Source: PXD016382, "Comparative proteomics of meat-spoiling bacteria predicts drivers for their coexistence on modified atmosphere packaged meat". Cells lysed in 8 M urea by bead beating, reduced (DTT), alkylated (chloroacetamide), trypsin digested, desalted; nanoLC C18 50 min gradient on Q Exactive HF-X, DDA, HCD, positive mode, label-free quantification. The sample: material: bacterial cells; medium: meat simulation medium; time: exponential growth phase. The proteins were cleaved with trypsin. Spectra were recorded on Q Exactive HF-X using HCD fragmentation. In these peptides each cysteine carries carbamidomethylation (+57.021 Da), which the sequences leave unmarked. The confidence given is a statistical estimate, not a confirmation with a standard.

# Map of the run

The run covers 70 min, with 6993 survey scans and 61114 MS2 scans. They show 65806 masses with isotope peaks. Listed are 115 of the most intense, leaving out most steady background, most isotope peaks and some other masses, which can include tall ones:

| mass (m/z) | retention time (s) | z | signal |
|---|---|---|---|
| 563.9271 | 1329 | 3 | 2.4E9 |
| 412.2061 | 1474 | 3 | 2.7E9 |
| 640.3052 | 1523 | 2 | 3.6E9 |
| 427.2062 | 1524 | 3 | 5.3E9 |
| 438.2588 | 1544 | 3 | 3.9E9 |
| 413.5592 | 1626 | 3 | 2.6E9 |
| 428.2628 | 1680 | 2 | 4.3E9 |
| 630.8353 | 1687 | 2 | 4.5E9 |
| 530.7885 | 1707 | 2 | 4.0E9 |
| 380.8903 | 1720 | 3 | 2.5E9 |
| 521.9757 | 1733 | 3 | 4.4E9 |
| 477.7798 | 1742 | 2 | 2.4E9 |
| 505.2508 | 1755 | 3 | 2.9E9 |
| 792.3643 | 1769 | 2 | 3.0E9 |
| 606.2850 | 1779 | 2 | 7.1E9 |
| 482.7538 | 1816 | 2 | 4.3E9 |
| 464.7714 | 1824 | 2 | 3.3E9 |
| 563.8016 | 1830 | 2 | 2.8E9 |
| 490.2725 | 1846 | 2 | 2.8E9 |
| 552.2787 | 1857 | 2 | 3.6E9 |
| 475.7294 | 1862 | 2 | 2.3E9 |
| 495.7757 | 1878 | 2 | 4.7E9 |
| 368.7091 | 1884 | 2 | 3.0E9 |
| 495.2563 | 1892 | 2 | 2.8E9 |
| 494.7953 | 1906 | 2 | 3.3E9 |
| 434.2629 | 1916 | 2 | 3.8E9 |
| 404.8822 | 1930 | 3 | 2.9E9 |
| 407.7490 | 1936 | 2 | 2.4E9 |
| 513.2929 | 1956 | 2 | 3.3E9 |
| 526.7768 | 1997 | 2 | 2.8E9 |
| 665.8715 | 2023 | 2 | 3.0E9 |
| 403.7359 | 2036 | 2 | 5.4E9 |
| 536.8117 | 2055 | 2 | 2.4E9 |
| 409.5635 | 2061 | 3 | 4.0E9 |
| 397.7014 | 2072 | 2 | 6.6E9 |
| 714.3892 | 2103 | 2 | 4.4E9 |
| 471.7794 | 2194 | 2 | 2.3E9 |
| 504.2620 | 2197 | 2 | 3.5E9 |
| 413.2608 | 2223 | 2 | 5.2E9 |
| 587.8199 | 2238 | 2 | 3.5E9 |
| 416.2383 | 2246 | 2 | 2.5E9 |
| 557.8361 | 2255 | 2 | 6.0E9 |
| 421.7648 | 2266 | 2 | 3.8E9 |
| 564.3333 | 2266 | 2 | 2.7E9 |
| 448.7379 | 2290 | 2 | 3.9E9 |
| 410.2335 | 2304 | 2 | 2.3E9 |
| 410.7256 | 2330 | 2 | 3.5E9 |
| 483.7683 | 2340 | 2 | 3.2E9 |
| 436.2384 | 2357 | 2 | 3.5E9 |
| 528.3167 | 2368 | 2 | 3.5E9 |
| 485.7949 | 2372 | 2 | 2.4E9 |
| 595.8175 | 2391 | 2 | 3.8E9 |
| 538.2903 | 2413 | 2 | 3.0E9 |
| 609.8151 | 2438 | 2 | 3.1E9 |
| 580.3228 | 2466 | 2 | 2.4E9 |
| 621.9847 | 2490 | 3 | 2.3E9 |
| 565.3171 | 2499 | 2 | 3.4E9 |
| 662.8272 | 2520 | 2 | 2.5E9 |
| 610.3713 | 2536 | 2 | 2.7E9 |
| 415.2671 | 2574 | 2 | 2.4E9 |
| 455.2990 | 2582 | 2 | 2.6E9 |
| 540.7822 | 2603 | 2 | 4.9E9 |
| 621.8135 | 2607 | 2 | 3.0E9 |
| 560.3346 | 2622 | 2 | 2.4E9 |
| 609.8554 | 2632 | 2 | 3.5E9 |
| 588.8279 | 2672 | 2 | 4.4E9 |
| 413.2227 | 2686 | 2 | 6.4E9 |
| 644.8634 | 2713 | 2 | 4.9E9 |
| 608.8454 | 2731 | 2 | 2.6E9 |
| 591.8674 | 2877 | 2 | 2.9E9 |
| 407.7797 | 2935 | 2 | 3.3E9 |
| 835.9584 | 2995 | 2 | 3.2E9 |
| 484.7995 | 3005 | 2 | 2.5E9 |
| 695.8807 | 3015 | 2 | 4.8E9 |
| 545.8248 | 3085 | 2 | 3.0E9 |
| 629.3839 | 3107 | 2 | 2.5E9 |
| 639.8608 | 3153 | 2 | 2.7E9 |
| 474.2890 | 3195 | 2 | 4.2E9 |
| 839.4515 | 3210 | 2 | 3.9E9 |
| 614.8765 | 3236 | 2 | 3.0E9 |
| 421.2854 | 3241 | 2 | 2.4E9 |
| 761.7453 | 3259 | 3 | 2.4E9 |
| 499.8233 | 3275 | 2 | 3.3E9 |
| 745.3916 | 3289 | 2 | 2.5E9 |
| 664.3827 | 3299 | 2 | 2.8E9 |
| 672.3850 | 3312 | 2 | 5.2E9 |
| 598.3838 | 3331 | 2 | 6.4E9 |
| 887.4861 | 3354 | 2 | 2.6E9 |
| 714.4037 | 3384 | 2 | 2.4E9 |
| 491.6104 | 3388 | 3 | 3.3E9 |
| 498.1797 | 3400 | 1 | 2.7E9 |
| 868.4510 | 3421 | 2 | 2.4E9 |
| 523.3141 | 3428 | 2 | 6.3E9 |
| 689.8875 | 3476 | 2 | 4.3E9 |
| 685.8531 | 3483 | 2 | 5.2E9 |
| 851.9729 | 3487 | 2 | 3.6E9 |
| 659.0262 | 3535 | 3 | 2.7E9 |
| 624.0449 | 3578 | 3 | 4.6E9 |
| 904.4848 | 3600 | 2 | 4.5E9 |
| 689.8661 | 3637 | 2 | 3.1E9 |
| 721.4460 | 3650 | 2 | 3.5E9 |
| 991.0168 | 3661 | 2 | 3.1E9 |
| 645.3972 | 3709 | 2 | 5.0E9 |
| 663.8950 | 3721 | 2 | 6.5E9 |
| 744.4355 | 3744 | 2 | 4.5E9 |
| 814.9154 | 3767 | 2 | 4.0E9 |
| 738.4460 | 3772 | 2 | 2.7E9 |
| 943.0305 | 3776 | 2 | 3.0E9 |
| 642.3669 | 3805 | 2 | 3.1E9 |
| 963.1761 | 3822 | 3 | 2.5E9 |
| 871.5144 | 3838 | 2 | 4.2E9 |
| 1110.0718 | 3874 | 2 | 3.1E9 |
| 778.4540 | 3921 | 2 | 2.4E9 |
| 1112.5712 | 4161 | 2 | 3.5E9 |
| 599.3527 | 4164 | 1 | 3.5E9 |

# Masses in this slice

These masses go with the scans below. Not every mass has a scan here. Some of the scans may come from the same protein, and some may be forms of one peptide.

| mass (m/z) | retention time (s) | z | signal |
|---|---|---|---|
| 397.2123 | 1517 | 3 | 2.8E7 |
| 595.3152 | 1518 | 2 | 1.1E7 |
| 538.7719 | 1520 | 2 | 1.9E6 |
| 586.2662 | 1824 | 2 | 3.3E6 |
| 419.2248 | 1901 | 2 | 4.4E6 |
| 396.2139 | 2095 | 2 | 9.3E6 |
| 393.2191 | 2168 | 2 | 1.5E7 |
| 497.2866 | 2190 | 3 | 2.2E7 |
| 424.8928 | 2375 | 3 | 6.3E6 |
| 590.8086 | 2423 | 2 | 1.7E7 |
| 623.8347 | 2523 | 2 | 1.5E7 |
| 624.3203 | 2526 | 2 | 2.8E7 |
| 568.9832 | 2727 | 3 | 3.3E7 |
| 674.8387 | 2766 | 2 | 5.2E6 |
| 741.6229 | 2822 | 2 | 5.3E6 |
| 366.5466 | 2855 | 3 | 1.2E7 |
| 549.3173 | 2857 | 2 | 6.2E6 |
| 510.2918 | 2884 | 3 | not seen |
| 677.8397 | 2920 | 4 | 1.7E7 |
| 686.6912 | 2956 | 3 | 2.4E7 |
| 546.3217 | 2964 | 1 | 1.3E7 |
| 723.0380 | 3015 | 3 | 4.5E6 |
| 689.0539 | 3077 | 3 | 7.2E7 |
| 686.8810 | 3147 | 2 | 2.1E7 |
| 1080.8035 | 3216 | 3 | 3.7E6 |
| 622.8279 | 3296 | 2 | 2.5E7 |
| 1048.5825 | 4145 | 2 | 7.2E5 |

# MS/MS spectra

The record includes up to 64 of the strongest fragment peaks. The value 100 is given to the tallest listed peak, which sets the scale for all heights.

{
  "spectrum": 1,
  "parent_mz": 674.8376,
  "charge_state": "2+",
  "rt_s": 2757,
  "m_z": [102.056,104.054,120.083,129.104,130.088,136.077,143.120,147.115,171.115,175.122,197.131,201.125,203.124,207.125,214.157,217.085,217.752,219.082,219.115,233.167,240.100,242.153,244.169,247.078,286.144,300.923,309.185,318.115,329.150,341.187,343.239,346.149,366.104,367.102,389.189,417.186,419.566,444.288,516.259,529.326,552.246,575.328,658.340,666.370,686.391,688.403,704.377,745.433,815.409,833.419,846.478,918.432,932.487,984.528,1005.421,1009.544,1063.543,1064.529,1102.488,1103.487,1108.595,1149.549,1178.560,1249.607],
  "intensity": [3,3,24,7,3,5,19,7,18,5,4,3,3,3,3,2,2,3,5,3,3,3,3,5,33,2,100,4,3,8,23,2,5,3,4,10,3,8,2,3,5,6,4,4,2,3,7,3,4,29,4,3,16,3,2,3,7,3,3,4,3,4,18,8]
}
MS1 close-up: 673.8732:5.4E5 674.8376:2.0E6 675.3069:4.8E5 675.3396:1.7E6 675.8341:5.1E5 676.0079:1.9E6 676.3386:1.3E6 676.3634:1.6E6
Identified fragments:
- y1, 147.115
- y3, 343.239
- y4, 444.288
- y5, 575.328
- y6, 704.377
- y7, 833.419
- y8, 932.487
- y10, 1178.560
- y11, 1249.607
- b2, 171.115
- b3, 286.144
- b4, 417.186
- b5, 516.259
- b10, 1103.487
- y1-H2O, 129.104
- y1-NH3, 130.088
- y7-H2O, 815.409
- a2, 143.120
- a4, 389.189
- internal-PV, 197.131
- internal-DM-CO, 219.082
- internal-DM, 247.078
- internal-ADM, 318.115
- internal-DMV, 346.149
- imm. E, 102.056
- imm. M, 104.054
Best candidate: VADMVEEMTPVK, firm, 99%
Protein: DNA polymerase III PolC-type (polC, A0A7Z8G3P4)

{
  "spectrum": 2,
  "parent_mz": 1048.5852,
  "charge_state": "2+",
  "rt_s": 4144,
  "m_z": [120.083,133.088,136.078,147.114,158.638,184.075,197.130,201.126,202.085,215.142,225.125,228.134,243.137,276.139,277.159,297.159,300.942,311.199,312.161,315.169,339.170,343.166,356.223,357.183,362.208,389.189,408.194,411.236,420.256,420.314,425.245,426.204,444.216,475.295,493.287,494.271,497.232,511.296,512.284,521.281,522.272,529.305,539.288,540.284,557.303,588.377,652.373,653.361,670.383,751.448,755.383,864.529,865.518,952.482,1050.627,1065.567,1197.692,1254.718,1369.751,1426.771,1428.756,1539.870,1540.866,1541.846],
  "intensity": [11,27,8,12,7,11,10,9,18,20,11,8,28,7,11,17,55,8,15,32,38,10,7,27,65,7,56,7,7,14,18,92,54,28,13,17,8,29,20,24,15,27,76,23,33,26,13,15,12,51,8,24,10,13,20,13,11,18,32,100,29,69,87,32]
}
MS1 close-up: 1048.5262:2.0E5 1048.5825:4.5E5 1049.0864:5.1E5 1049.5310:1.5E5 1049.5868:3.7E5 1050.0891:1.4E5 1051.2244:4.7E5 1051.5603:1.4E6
Identified fragments:
- y1, 147.114
- y3, 362.208
- y4, 475.295
- y5, 588.377
- y6, 751.448
- y7, 864.529
- y9, 1050.627
- y10, 1197.692
- y11, 1254.718
- y12, 1369.751
- y13, 1426.771
- y14, 1539.870
- b2, 243.137
- b3, 357.183
- b4, 444.216
- b5, 557.303
- b6, 670.383
- b2-H2O, 225.125
- b3-H2O, 339.170
- b4-H2O, 426.204
- b5-H2O, 539.288
- b6-H2O, 652.373
- b6-NH3, 653.361
- a2, 215.142
- a5, 529.305
- internal-NS-H2O, 184.075
- internal-SI, 201.126
- internal-NS, 202.085
- internal-IY, 277.159
- internal-LNS-H2O, 297.159
- internal-LNS, 315.169
- internal-IGN[Deamidated]G, 343.166
- imm. F, 120.083
- imm. Y, 136.078
- y14 M+1, 1540.866
Best candidate: ELNSIIGN[Deamidated]GFSVIYLISQK, firm, 99%
Protein: DNA polymerase III PolC-type (polC, A0A7Z8G3P4)

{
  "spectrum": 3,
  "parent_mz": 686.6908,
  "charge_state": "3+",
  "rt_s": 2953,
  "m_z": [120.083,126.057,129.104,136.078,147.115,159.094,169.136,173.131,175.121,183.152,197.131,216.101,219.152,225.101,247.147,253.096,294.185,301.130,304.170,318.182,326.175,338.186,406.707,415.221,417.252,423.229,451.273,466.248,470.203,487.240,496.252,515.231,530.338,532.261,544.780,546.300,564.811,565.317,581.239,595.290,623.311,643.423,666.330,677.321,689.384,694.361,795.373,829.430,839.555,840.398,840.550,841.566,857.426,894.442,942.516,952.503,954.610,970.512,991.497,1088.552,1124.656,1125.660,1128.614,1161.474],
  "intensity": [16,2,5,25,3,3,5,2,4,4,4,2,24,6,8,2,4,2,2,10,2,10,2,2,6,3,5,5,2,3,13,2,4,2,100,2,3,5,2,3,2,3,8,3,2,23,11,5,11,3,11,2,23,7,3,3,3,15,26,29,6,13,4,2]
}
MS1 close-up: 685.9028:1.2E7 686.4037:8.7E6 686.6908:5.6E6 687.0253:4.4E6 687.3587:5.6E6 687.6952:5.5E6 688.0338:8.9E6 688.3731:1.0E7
Identified fragments:
- y1, 175.121
- y3, 466.248
- y4, 595.290
- y5, 666.330
- y6, 795.373
- y7, 894.442
- y8, 991.497
- y8++, 496.252
- y9, 1088.552
- y9++, 544.780
- b2, 225.101
- b3, 338.186
- b4, 451.273
- b5, 565.317
- b6, 694.361
- b7, 857.426
- b8, 970.512
- b7-NH3, 840.398
- b8-H2O, 952.503
- a7, 829.430
- a8, 942.516
- internal-PV-CO, 169.136
- internal-PV, 197.131
- internal-PPV, 294.185
- internal-PVE, 326.175
- internal-PPVE, 423.229
- internal-PPVEAE, 623.311
- imm. Y, 136.078
Best candidate: SHLLNEYLPPVEAEYQR, firm, 99%
Protein: DNA polymerase III PolC-type (polC, A0A7Z8G3P4)
Probable second peptide in the scan: FVGNNPVLLVGNK [z=2] - y1 147.115, b2 247.147, b3 304.170, y3 318.182, y4 417.252, y5 530.338, b5 532.261, y6 643.423, y11 1124.656

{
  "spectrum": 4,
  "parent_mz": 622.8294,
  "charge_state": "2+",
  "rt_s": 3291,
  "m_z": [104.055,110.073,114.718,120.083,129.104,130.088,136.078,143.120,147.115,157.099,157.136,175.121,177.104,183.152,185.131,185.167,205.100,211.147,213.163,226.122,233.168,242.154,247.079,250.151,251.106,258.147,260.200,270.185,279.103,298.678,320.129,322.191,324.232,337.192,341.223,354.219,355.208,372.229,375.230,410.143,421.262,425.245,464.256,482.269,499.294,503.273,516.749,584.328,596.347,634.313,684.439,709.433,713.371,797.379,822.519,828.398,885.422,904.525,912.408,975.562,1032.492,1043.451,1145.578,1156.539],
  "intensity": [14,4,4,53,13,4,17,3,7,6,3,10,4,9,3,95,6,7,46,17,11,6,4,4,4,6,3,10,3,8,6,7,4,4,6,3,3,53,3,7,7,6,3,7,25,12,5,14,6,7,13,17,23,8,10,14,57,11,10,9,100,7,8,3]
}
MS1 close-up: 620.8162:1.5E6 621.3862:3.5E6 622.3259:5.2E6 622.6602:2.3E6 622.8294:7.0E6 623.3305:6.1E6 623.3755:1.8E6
Identified fragments:
- y1, 175.121
- y2, 322.191
- y3, 421.262
- y4, 584.328
- y5, 713.371
- y6, 828.398
- y7, 885.422
- y8, 1032.492
- y8++, 516.749
- y9, 1145.578
- b2, 213.163
- a2, 185.167
- internal-FG-CO, 177.104
- internal-FG, 205.100
- internal-FGD, 320.129
- imm. F, 120.083
- imm. Y, 136.078
Best candidate: VLFGDEYVFR, firm, 99%
Protein: DNA polymerase III PolC-type (polC, A0A7Z8G3P4)

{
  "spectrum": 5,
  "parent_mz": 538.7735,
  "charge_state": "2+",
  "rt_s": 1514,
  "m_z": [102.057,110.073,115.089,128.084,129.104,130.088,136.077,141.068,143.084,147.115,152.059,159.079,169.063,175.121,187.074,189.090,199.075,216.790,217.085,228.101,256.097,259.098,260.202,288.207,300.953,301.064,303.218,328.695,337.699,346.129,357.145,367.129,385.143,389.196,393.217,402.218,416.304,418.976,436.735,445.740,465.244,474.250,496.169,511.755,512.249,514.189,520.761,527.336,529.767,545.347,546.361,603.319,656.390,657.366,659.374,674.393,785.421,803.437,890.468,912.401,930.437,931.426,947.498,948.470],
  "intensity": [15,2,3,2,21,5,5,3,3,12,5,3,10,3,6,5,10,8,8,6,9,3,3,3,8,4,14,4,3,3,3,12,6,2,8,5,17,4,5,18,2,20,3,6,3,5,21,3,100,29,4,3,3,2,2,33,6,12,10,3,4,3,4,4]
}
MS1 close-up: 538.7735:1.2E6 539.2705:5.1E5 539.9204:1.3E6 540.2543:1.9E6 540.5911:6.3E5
Identified fragments:
- y1, 147.115
- y2, 303.218
- y3, 416.304
- y4, 545.347
- y5, 674.393
- y5++, 337.699
- y6, 803.437
- y6++, 402.218
- y7, 890.468
- y7++, 445.740
- y8, 947.498
- y8++, 474.250
- b2, 187.074
- b8, 930.437
- y1-H2O, 129.104
- y1-NH3, 130.088
- y4-H2O, 527.336
- y5-H2O, 656.390
- y5-NH3, 657.366
- y5-H2O++, 328.695
- y6-H2O, 785.421
- y6-H2O++, 393.217
- y7-H2O++, 436.735
- y8-H2O++, 465.244
- b2-H2O, 169.063
- b3-H2O, 256.097
- b4-H2O, 385.143
- b5-H2O, 514.189
- a1, 102.057
- a2, 159.079
- prec-H2O++, 529.767
- internal-SE-CO, 189.090
- internal-SE-H2O, 199.075
- internal-SE, 217.085
- internal-EE, 259.098
- internal-SEE, 346.129
Best candidate: EGSEEEIRK, firm, 99%
Protein: DNA polymerase III PolC-type (polC, A0A7Z8G3P4)

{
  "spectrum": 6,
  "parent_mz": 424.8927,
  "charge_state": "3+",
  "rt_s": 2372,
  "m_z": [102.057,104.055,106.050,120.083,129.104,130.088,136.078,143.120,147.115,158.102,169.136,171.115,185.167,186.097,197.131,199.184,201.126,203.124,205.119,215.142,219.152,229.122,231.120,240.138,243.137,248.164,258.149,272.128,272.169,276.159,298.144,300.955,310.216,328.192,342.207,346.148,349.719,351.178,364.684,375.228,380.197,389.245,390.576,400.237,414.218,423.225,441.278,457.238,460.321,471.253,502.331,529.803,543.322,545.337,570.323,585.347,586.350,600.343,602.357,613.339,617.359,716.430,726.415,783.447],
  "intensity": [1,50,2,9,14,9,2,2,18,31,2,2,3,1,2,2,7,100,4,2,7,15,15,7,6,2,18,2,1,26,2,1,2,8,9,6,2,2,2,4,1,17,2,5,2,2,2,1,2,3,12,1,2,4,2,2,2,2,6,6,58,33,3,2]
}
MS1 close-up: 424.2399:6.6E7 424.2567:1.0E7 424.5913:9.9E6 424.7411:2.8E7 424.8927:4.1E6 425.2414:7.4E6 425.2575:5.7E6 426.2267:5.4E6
Identified fragments:
- y1, 147.115
- y5, 543.322
- b2, 243.137
- b3, 380.197
- y1-H2O, 129.104
- y1-NH3, 130.088
- a2, 215.142
- imm. E, 102.057
- imm. Y, 136.078
Best candidate: LEHYWPEAVK via the M+1 peak, fair, 70%
Protein: DNA polymerase III PolC-type (polC, A0A7Z8G3P4), if the peptide is right

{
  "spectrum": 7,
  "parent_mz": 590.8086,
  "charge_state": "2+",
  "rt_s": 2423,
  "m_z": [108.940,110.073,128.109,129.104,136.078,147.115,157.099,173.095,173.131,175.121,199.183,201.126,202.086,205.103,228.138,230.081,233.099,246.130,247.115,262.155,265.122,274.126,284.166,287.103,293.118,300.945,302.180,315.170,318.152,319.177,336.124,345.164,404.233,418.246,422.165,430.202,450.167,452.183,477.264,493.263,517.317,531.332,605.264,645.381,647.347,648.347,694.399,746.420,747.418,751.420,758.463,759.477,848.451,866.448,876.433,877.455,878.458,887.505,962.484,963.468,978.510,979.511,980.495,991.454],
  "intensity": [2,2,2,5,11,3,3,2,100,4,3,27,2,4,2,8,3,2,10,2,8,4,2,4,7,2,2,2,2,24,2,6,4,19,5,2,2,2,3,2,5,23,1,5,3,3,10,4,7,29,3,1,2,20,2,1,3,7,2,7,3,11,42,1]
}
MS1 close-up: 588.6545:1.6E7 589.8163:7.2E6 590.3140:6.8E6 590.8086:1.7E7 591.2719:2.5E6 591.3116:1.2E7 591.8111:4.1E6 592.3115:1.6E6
Identified fragments:
- y1, 175.121
- y2, 262.155
- y3, 319.177
- y4, 418.246
- y5, 531.332
- y6, 694.399
- y7, 751.420
- y8, 866.448
- y9, 980.495
- b2, 201.126
- b3, 315.170
- b4, 430.202
- y9-H2O, 962.484
- y9-NH3, 963.468
- a2, 173.131
- internal-VG-CO, 129.104
- internal-VG, 157.099
- internal-ND-CO, 202.086
- internal-LN, 228.138
- internal-ND, 230.081
- internal-NDG, 287.103
- internal-DGY, 336.124
- internal-NDGY, 450.167
- imm. Y, 136.078
Best candidate: SLNDGYLVGSR, firm, 99%
Protein: DNA polymerase III PolC-type (polC, A0A7Z8G3P4)
Probable second peptide in the scan: YEELQITAGR [z=2] - b2 293.118, y4 404.233, b3 422.165, y5 517.317, y6 645.381, y7 758.463, y8 887.505

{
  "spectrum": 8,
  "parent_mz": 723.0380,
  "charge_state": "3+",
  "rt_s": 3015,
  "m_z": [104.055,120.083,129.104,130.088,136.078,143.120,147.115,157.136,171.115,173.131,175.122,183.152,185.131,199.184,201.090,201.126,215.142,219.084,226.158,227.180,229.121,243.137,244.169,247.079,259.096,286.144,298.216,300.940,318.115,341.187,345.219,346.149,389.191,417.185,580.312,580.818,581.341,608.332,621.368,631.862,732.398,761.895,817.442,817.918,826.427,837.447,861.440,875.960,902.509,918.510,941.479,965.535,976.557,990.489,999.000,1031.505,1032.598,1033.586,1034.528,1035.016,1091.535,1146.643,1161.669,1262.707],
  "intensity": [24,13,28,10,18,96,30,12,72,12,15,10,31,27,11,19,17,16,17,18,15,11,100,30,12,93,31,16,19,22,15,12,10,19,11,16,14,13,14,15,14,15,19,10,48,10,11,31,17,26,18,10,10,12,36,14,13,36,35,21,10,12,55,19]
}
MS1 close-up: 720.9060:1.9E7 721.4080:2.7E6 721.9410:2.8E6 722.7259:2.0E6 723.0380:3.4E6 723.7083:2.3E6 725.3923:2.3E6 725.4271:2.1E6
Relative to scan 1, this peptide measures about 818.43 Da heavier. The peaks in common include that scan's b2, b3, b4 and y1. Shifted by that mass: that scan's y3 to 1161.669 (y10 here), y4 to 1262.707 (y11 here).
Identified fragments:
- y1, 147.115
- y2, 244.169
- y3, 345.219
- y5, 621.368
- y7, 837.447
- y8, 965.535
- y10, 1161.669
- y10++, 581.341
- y11, 1262.707
- y11++, 631.862
- y13++, 761.895
- y14++, 826.427
- y15++, 875.960
- y16++, 941.479
- y17++, 999.000
- y18++, 1034.528
- b2, 171.115
- b3, 286.144
- b4, 417.185
- y1-H2O, 129.104
- y1-NH3, 130.088
- y2-H2O, 226.158
- y14-NH3++, 817.918
- y17-NH3++, 990.489
- a2, 143.120
- a4, 389.191
- internal-VE-CO, 201.126
- internal-DM-CO, 219.084
- internal-VE, 229.121
- internal-DM, 247.079
- internal-EE, 259.096
- internal-ADM, 318.115
- internal-DMV, 346.149
- imm. M, 104.055
- imm. Y, 136.078
Best candidate: VADMVEEMTPVKTDLYTPK, firm, 99%
Protein: DNA polymerase III PolC-type (polC, A0A7Z8G3P4)

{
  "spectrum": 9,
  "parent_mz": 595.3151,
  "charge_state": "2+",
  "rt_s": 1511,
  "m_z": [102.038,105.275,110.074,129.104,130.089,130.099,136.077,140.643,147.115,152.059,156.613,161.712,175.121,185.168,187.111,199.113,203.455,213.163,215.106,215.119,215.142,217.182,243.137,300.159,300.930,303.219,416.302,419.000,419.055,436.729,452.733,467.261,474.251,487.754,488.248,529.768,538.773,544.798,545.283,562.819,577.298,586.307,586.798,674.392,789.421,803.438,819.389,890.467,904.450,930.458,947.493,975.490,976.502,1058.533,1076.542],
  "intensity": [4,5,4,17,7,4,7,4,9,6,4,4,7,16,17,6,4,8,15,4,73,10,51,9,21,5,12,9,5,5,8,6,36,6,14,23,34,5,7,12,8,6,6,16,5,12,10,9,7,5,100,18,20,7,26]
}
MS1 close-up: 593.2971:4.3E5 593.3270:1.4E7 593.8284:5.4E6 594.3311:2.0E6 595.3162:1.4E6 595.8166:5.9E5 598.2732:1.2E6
Relative to scan 5, the neutral mass is about 113.08 Da heavier. The two peak together, so the shorter may have broken off the longer in the ion source. Recurring here: scan 5's y1, y2, y3, y5, y6, y7, y8 and y8++. Shifted by that mass: scan 5's b2 to 300.159 (b3 here).
Identified fragments:
- y1, 147.115
- y2, 303.219
- y3, 416.302
- y5, 674.392
- y6, 803.438
- y7, 890.467
- y8, 947.493
- y8++, 474.251
- y9, 1076.542
- y9++, 538.773
- b2, 243.137
- b3, 300.159
- y1-H2O, 129.104
- y1-NH3, 130.089
- y7-H2O++, 436.729
- y8-NH3, 930.458
- y9-H2O, 1058.533
- y9-H2O++, 529.768
- a2, 215.142
- prec-H2O++, 586.307
- prec-NH3++, 586.798
Best candidate: IEGSEEEIRK, firm, 99%
Protein: DNA polymerase III PolC-type (polC, A0A7Z8G3P4)

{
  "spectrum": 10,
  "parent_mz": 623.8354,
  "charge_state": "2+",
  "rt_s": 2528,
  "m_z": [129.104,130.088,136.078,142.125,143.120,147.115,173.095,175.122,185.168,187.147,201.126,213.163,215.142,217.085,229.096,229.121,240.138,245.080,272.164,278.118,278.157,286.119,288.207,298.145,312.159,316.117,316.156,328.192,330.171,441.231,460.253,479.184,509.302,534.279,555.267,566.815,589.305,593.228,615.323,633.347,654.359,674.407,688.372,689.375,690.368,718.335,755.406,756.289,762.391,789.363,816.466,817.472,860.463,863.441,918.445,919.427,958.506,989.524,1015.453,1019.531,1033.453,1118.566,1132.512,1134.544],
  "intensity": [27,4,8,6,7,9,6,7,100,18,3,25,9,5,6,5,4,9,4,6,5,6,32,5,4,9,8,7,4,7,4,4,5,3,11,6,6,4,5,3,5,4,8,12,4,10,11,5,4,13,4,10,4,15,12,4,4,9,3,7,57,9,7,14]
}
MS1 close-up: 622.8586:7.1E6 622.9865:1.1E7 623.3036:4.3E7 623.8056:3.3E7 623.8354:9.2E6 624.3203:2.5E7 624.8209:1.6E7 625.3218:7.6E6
Identified fragments:
- y1, 175.122
- y6, 674.407
- y8, 860.463
- y9, 989.524
- y10, 1118.566
- b2-H2O, 240.138
- prec-NH3++, 615.323
Best candidate: KEEADALLAMR, good, 90%
Protein: DNA polymerase III PolC-type (polC, A0A7Z8G3P4)
Probable second peptide in the scan: LVDEAYNYMK [z=2] - y1 147.115, b2 213.163, y2 278.157, b3 328.192, y4 555.267, y5 718.335, y9 1132.512

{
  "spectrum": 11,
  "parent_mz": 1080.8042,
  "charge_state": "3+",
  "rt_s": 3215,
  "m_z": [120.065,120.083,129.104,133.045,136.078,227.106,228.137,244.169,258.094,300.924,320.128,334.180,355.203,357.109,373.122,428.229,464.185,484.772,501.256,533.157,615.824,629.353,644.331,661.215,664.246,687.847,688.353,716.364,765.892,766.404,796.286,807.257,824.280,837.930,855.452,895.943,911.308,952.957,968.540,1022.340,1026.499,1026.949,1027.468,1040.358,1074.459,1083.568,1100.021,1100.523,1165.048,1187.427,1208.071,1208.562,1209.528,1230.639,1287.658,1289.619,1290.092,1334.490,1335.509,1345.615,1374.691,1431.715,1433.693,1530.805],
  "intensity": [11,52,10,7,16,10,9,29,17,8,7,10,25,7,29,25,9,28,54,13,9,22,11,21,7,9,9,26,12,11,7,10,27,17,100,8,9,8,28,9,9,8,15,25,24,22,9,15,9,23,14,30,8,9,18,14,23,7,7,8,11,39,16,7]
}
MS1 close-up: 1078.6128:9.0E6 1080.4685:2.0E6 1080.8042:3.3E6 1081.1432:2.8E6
Identified fragments:
- y2, 244.169
- y4, 501.256
- y5, 629.353
- y7, 855.452
- y7++, 428.229
- y8, 968.540
- y8++, 484.772
- y9, 1083.568
- y10, 1230.639
- y10++, 615.824
- y11, 1287.658
- y11++, 644.331
- y12, 1374.691
- y12++, 687.847
- y13, 1431.715
- y13++, 716.364
- y14++, 765.892
- y16++, 837.930
- y18++, 952.957
- y19++, 1026.499
- y20++, 1100.021
- y22++, 1208.071
- b2, 258.094
- b3, 373.122
- b4, 533.157
- b5, 661.215
- b6, 824.280
- b7, 911.308
- b8, 1040.358
- b9, 1187.427
- b10, 1334.490
- y1-H2O, 129.104
- b6-NH3, 807.257
- b8-H2O, 1022.340
- a1, 133.045
- a6, 796.286
- prec-NH3+++, 1074.459
- internal-PE, 227.106
- internal-GFD, 320.128
- internal-PEK, 355.203
- internal-PDCQY, 664.246
- imm. F, 120.083
- imm. Y, 136.078
- y12++ M+1, 688.353
- y20++ M+1, 1100.523
- y22++ M+1, 1208.562
Best candidate: CPDCQYSEFFDDGSVGSGFDLPEKPCPK via the M+2 peak, firm, 98%
Protein: DNA polymerase III PolC-type (polC, A0A7Z8G3P4)

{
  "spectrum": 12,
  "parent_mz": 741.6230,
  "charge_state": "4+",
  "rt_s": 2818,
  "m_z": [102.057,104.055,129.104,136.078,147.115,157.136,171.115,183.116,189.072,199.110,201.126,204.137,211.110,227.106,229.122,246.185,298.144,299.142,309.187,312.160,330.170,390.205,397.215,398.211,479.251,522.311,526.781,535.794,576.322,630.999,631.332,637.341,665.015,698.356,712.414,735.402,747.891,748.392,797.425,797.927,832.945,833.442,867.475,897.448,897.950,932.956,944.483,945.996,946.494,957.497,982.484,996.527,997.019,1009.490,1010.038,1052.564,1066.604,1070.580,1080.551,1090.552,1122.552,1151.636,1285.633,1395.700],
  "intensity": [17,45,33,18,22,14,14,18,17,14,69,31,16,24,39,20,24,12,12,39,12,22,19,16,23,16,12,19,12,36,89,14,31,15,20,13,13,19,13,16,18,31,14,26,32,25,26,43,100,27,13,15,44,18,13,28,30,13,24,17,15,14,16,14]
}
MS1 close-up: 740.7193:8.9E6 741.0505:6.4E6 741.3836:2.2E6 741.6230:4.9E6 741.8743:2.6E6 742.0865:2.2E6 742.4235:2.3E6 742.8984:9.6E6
Identified fragments:
- y4, 522.311
- y5, 637.341
- y8, 1009.490
- y9, 1122.552
- y10, 1285.633
- y15++, 897.448
- y16++, 932.956
- y17++, 982.484
- y19++, 1080.551
- y25+++, 944.483
- b2, 189.072
- b20-NH3++, 1090.552
- imm. E, 102.057
- imm. M, 104.055
- imm. Y, 136.078
- y15++ M+1, 897.950
Best candidate: MGEELDKPVVATGNVHYLNEEDAIYR via the M+1 peak, good, 90%
Protein: DNA polymerase III PolC-type (polC, A0A7Z8G3P4)

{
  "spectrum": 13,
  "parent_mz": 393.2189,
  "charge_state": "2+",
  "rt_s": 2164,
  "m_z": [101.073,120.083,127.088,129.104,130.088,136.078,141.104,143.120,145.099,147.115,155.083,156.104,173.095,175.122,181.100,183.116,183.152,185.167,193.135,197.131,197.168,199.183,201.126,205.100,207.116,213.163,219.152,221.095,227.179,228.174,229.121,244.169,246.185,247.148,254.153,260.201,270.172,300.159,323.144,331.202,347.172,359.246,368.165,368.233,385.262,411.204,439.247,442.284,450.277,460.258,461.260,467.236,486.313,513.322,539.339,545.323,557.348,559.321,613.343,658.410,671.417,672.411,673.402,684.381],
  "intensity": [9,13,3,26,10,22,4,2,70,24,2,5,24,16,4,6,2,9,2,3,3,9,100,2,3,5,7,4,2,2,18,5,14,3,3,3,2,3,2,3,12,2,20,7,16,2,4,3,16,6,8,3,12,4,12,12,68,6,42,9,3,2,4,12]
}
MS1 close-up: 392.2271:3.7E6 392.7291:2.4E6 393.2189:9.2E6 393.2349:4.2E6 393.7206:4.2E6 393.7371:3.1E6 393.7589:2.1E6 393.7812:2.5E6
Identified fragments:
- y1, 147.115
- y2, 246.185
- y4, 450.277
- y5, 613.343
- y6, 684.381
- b2, 173.095
- y1-H2O, 129.104
- y1-NH3, 130.088
- y2-H2O, 228.174
- b2-H2O, 155.083
- a2, 145.099
- internal-YGF, 368.165
- internal-YGFV, 467.236
- imm. F, 120.083
- imm. Y, 136.078
Best candidate: TAYGFVK, good, 95%
Protein: DNA polymerase III PolC-type (polC, A0A7Z8G3P4)

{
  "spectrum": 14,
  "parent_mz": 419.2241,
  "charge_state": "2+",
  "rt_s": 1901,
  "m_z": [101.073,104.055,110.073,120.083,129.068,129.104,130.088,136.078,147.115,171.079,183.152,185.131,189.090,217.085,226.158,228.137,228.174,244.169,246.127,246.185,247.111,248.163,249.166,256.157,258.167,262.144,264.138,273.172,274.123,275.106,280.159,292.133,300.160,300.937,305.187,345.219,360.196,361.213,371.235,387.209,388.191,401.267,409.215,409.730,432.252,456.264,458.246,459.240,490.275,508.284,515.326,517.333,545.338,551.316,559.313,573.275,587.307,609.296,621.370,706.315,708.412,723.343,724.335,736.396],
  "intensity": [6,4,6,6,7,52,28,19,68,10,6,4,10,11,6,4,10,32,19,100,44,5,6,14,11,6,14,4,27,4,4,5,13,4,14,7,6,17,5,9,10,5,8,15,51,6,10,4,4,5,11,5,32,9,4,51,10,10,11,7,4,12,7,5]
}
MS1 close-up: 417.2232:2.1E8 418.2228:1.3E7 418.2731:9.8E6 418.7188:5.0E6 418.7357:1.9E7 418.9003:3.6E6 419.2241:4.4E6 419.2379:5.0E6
Relative to scan 8, this peptide measures about 1329.66 Da lighter. The peaks in common include that scan's y1, y2, y3 and y5.
Identified fragments:
- y1, 147.115
- y2, 244.169
- y3, 345.219
- y4, 508.284
- y5, 621.370
- y6, 736.396
- b2, 217.085
- y1-H2O, 129.104
- y1-NH3, 130.088
- y2-H2O, 226.158
- y4-H2O, 490.275
- a2, 189.090
- imm. Y, 136.078
Best candidate: TDLYTPK, good, 90%
Protein: DNA polymerase III PolC-type (polC, A0A7Z8G3P4)

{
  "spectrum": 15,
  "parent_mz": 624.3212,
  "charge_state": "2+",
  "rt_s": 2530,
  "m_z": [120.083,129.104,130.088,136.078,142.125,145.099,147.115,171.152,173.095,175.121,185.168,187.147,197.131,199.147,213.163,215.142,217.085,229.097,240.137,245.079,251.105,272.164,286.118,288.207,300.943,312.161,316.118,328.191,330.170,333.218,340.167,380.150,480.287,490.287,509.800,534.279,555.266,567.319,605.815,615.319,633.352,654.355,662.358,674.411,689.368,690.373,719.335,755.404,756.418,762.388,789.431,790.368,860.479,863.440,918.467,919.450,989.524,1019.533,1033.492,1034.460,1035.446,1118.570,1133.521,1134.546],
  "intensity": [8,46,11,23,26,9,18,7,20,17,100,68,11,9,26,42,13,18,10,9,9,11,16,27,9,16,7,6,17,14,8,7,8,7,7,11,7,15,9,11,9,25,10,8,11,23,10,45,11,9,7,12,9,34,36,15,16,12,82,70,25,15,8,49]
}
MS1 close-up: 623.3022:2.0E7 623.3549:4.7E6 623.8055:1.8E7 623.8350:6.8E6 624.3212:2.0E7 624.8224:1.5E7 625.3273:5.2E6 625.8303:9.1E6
Identified fragments:
- y1, 147.115
- y3, 333.218
- y4, 480.287
- y5, 567.319
- y6, 654.355
- y7, 755.404
- y8, 918.467
- y9, 1033.492
- y10, 1134.546
- b2, 215.142
- b3, 330.170
- y1-H2O, 129.104
- y1-NH3, 130.088
- b2-H2O, 197.131
- b3-H2O, 312.161
- a2, 187.147
- prec-H2O++, 615.319
- internal-TDY, 380.150
- imm. F, 120.083
- imm. Y, 136.078
Best candidate: ITDYTSSFSVK, firm, 99%
Protein: DNA polymerase III PolC-type (polC, A0A7Z8G3P4)
Probable second peptide in the scan: KEEADALLAMR [z=2] - y1 175.121, y4 490.287, y6 674.411, y8 860.479, y9 989.524, y10 1118.570

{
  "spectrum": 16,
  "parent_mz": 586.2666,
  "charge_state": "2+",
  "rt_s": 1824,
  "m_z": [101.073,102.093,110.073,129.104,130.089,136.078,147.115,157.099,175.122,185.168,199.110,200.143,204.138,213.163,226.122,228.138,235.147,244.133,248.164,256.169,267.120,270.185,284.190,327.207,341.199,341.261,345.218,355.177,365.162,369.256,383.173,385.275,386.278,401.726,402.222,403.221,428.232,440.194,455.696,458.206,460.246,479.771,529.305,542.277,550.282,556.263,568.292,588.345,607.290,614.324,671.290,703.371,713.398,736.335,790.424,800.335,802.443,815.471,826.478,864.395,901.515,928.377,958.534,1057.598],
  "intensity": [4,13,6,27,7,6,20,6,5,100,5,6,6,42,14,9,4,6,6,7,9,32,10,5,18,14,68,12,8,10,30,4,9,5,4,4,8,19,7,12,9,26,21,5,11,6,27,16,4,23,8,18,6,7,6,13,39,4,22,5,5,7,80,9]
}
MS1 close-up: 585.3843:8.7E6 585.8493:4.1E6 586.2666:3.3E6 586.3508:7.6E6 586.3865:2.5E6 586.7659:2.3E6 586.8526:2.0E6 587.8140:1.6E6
Identified fragments:
- y1, 175.122
- y4, 556.263
- y5, 671.290
- y6, 800.335
- b3, 244.133
- y5-CH4SO, 607.290
- y6-CH4SO, 736.335
- y7-CH4SO, 864.395
- y7-H2O++, 455.696
- b3-H2O, 226.122
- imm. Q, 101.073
Best candidate: GSVQEDSFM[Oxidation]R, good, 90%
Protein: DNA polymerase III PolC-type (polC, A0A7Z8G3P4)
Probable second peptide in the scan: IVGVVDKDPTK [z=2] - y1 147.115, b2 213.163, y2 248.164, b3 270.185, y3 345.218, b4 369.256, y4 460.246, y5 588.345, y6 703.371, y7 802.443, b8 826.478, y8 901.515, y9 958.534, y10 1057.598

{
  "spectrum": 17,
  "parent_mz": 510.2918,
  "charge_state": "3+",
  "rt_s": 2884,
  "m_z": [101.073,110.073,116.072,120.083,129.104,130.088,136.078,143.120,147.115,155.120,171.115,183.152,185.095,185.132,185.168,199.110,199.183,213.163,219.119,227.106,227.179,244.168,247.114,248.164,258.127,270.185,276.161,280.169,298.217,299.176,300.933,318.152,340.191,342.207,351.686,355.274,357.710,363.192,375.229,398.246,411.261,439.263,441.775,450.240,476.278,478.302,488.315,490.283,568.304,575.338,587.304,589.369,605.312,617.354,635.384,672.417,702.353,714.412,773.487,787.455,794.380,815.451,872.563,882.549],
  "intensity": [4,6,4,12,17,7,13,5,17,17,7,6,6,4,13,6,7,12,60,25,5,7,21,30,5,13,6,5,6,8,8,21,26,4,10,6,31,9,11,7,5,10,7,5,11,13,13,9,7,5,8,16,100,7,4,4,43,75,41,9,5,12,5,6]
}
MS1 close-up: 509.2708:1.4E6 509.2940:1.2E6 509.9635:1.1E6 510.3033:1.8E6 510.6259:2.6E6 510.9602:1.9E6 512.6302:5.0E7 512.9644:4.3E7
Identified fragments:
- y1, 147.115
- y2, 276.161
- y3, 375.229
- y4, 488.315
- y5, 617.354
- y6, 714.412
- y6++, 357.710
- b4, 490.283
- b5, 605.312
- b6++, 351.686
- b7, 815.451
- y1-H2O, 129.104
- y1-NH3, 130.088
- b5-H2O, 587.304
- a7, 787.455
- internal-LPE, 340.191
- internal-EIV, 342.207
- internal-PEIV, 439.263
- internal-PEIVE, 568.304
- imm. Y, 136.078
Best candidate: RLYGDPLPEIVEK, firm, 99%
Protein: DNA polymerase III PolC-type (polC, A0A7Z8G3P4)
Probable second peptide in the scan: M[Oxidation]VAILLDTK [z=2] - b2 247.114, y2 248.164, b3 318.152, y3 363.192, y4 476.278, y7 773.487

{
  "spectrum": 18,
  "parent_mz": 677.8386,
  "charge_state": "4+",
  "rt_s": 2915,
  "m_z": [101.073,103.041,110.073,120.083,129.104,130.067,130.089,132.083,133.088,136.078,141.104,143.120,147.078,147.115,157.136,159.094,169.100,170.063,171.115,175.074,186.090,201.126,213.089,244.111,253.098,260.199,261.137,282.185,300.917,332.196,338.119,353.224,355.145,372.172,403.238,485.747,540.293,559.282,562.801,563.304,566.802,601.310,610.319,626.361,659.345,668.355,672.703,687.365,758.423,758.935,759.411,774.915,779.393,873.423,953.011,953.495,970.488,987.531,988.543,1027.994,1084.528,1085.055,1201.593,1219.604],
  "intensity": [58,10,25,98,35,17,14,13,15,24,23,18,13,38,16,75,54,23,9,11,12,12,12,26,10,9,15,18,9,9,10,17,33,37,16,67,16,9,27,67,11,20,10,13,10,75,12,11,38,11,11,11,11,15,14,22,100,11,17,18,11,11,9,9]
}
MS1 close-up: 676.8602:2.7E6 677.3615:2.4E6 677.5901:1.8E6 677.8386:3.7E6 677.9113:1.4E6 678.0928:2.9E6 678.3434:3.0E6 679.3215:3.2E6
Identified fragments:
- y1, 147.115
- y3, 332.196
- y4, 403.238
- y5, 540.293
- y6, 687.365
- y8, 873.423
- y9, 970.488
- y9++, 485.747
- y10++, 559.282
- y20++, 1027.994
- y23+++, 779.393
- b2, 244.111
- b3, 372.172
- b21++, 1084.528
- y1-H2O, 129.104
- y1-NH3, 130.089
- b3-NH3, 355.145
- internal-PA-CO, 141.104
- internal-PA, 169.100
- internal-GQ, 186.090
- internal-PD, 213.089
- internal-DH, 253.098
- internal-PAI, 282.185
- internal-PAIA, 353.224
- imm. Q, 101.073
- imm. H, 110.073
- imm. F, 120.083
- imm. W, 159.094
Best candidate: WGQPAIAITDHGGAQSFPDAFHAGQK via the M+1 peak, good, 85%
Protein: DNA polymerase III PolC-type (polC, A0A7Z8G3P4)

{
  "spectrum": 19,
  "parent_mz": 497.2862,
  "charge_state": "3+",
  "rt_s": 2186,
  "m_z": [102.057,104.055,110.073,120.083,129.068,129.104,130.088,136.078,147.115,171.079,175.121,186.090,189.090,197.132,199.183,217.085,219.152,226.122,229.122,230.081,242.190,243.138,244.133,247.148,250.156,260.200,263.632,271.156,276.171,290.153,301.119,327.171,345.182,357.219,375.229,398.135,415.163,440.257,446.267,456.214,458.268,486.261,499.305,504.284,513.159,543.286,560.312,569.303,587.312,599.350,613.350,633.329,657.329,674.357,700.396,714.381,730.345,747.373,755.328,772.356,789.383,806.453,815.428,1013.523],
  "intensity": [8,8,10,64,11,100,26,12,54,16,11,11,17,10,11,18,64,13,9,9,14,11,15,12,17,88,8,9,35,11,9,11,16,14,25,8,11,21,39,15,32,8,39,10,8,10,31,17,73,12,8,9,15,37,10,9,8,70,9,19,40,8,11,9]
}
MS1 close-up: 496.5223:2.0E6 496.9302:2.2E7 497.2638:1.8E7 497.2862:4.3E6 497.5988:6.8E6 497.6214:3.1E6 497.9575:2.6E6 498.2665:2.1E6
Identified fragments:
- y1, 175.121
- y4, 499.305
- y4++, 250.156
- y5, 613.350
- y10, 1013.523
- b8, 806.453
- y2-H2O, 271.156
- a2, 199.183
- imm. H, 110.073
Best candidate: ILIHSQGGANPLNR, good, 85%
Protein: DNA polymerase III PolC-type (polC, A0A7Z8G3P4)
Probable second peptide in the scan: TDKIEIDNNADLK [z=3] - y1 147.115, b2 217.085, y2 260.200, b3 345.182, y3 375.229, y4 446.267, b4 458.268, y5 560.312, b5 587.312, y6 674.357, b6 700.396, y7 789.383, b7 815.428

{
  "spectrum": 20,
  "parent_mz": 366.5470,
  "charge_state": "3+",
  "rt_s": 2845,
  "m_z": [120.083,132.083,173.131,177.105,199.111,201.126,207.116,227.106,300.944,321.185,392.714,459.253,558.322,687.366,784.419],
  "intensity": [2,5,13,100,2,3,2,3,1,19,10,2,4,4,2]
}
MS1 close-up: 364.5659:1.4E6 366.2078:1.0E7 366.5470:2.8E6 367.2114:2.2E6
Identified fragments:
- y3, 459.253
- y4, 558.322
- y5, 687.366
- y6, 784.419
- y6++, 392.714
- b2, 201.126
- a2, 173.131
- imm. F, 120.083
Best candidate: SILPEVHFR, firm, 99%
Protein: DNA polymerase III PolC-type (polC, A0A7Z8G3P4)

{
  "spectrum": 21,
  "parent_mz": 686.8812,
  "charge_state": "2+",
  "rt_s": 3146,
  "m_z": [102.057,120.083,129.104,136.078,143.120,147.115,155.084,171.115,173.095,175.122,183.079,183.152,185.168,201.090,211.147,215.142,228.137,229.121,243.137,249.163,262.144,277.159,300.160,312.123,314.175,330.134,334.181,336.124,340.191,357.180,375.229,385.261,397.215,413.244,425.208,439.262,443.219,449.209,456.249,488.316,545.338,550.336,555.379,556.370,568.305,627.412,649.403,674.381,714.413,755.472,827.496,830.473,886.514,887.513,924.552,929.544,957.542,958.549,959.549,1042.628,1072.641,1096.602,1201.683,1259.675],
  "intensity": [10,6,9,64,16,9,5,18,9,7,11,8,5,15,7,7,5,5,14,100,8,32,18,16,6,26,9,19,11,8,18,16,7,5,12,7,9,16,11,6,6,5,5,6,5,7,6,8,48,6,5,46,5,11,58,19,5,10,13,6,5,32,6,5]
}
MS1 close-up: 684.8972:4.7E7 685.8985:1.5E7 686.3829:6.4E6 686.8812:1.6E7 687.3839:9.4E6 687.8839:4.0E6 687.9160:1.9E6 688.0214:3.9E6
Against scan 17, this peptide measures about 156.11 Da lighter. Shared peaks include that scan's y1, y3, y4 and y6. Moved by the same mass: scan 17's b4 to 334.181 (b3 here), b5 to 449.209 (b4 here).
Identified fragments:
- y1, 147.115
- y3, 375.229
- y4, 488.316
- y6, 714.413
- y7, 827.496
- y8, 924.552
- y10, 1096.602
- y11, 1259.675
- b2, 277.159
- b3, 334.181
- b4, 449.209
- y1-H2O, 129.104
- a2, 249.163
- internal-PL-CO, 183.152
- internal-PL, 211.147
- internal-EI-CO, 215.142
- internal-VE, 229.121
- internal-EI, 243.137
- internal-YGD, 336.124
- internal-LPE, 340.191
- internal-PEIV, 439.262
- internal-PEIVE, 568.305
- internal-PLPEIV, 649.403
- imm. E, 102.057
- imm. Y, 136.078
Best candidate: LYGDPLPEIVEK, firm, 99%
Protein: DNA polymerase III PolC-type (polC, A0A7Z8G3P4)

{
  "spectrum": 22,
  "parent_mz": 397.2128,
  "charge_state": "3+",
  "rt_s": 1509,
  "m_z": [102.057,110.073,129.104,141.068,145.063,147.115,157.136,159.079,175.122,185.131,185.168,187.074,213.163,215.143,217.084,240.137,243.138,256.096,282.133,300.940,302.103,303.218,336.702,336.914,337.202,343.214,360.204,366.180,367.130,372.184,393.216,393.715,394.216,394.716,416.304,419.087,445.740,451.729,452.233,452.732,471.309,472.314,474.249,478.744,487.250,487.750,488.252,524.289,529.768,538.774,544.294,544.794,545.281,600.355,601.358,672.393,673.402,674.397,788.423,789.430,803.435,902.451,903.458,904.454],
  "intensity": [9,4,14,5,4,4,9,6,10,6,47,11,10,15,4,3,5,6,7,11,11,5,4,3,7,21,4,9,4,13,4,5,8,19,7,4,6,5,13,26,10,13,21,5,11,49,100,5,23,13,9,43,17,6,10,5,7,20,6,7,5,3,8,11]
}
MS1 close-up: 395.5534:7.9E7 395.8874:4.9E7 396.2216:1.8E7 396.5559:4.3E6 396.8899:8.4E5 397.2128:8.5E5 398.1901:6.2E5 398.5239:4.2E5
Same neutral mass as scan 9, at another charge and at about the same time. Recurring here: that scan's b2, y1, y2, y3, y5, y6, y8++ and y9++.
Identified fragments:
- y1, 147.115
- y2, 303.218
- y3, 416.304
- y5, 674.397
- y6, 803.435
- y7++, 445.740
- y8++, 474.249
- y9++, 538.774
- b2, 243.138
- y1-H2O, 129.104
- y6-H2O++, 393.216
- y9-H2O++, 529.768
- a2, 215.143
- imm. E, 102.057
Best candidate: IEGSEEEIRK, good, 90%
Protein: DNA polymerase III PolC-type (polC, A0A7Z8G3P4)

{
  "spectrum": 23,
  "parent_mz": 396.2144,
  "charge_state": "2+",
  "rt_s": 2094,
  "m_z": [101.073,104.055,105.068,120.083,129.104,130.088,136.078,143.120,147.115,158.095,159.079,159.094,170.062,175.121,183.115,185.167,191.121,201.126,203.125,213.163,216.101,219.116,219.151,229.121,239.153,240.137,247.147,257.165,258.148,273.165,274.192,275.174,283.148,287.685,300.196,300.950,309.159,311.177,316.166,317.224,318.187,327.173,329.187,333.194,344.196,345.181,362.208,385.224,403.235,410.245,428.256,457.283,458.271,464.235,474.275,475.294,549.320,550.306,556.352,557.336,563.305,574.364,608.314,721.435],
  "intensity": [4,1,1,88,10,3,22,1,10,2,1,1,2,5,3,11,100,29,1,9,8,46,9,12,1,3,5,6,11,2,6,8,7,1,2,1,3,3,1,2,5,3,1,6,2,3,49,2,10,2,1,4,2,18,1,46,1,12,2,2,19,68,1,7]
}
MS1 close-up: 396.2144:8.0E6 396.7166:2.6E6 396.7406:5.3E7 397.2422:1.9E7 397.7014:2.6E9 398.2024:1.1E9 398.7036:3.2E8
Identified fragments:
- y1, 175.121
- y3, 333.194
- y4, 464.235
- y5, 563.305
- b2, 229.121
- y1-NH3, 158.095
- y3-NH3, 316.166
- a2, 201.126
- a3, 300.196
- imm. M, 104.055
Best candidate: DLVMSAR, good, 90%
Protein: DNA polymerase III PolC-type (polC, A0A7Z8G3P4)

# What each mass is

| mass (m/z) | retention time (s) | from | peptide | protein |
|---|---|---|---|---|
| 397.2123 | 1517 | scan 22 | IEGSEEEIRK | polC |
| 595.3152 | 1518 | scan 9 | IEGSEEEIRK | polC |
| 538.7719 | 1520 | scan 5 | EGSEEEIRK | polC |
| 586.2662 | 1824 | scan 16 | GSVQEDSFM[Oxidation]R | polC |
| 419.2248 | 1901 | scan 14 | TDLYTPK | polC |
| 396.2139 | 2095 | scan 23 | DLVMSAR | polC |
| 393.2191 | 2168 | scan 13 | TAYGFVK | polC |
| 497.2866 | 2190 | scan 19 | ILIHSQGGANPLNR | polC |
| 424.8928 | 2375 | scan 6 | LEHYWPEAVK via the M+1 peak (uncertain) | polC, if the peptide is right |
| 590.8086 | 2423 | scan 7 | SLNDGYLVGSR | polC |
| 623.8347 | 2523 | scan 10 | KEEADALLAMR | polC |
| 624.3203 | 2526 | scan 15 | ITDYTSSFSVK | polC |
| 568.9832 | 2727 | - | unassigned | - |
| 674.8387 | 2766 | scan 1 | VADMVEEMTPVK | polC |
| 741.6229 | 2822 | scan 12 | MGEELDKPVVATGNVHYLNEEDAIYR via the M+1 peak | polC |
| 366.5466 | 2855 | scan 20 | SILPEVHFR | polC |
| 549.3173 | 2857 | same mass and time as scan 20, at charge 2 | SILPEVHFR | polC |
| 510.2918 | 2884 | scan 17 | RLYGDPLPEIVEK | polC |
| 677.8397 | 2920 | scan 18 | WGQPAIAITDHGGAQSFPDAFHAGQK via the M+1 peak | polC |
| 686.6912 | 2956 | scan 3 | SHLLNEYLPPVEAEYQR | polC |
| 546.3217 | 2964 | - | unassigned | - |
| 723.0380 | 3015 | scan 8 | VADMVEEMTPVKTDLYTPK | polC |
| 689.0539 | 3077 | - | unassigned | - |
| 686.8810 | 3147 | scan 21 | LYGDPLPEIVEK | polC |
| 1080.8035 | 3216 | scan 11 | CPDCQYSEFFDDGSVGSGFDLPEKPCPK via the M+2 peak | polC |
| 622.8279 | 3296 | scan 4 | VLFGDEYVFR | polC |
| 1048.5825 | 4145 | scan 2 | ELNSIIGN[Deamidated]GFSVIYLISQK | polC |

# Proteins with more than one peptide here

- Scans 1, 2, 3, 4, 5, 7, 8, 9, 10, 11, 12, 13, 14, 15, 16, 17, 18, 19, 20, 21, 22 and 23: 21 peptides of DNA polymerase III PolC-type (polC, A0A7Z8G3P4). These scans cover residues 138-154, 182-192, 270-280, 305-321, 369-394, 730-755, 757-779, 807-835, 843-855, 860-878, 883-893, 919-946, 992-1001 and 1012-1018 of its 1447 residues. Scan 6 may belong here too.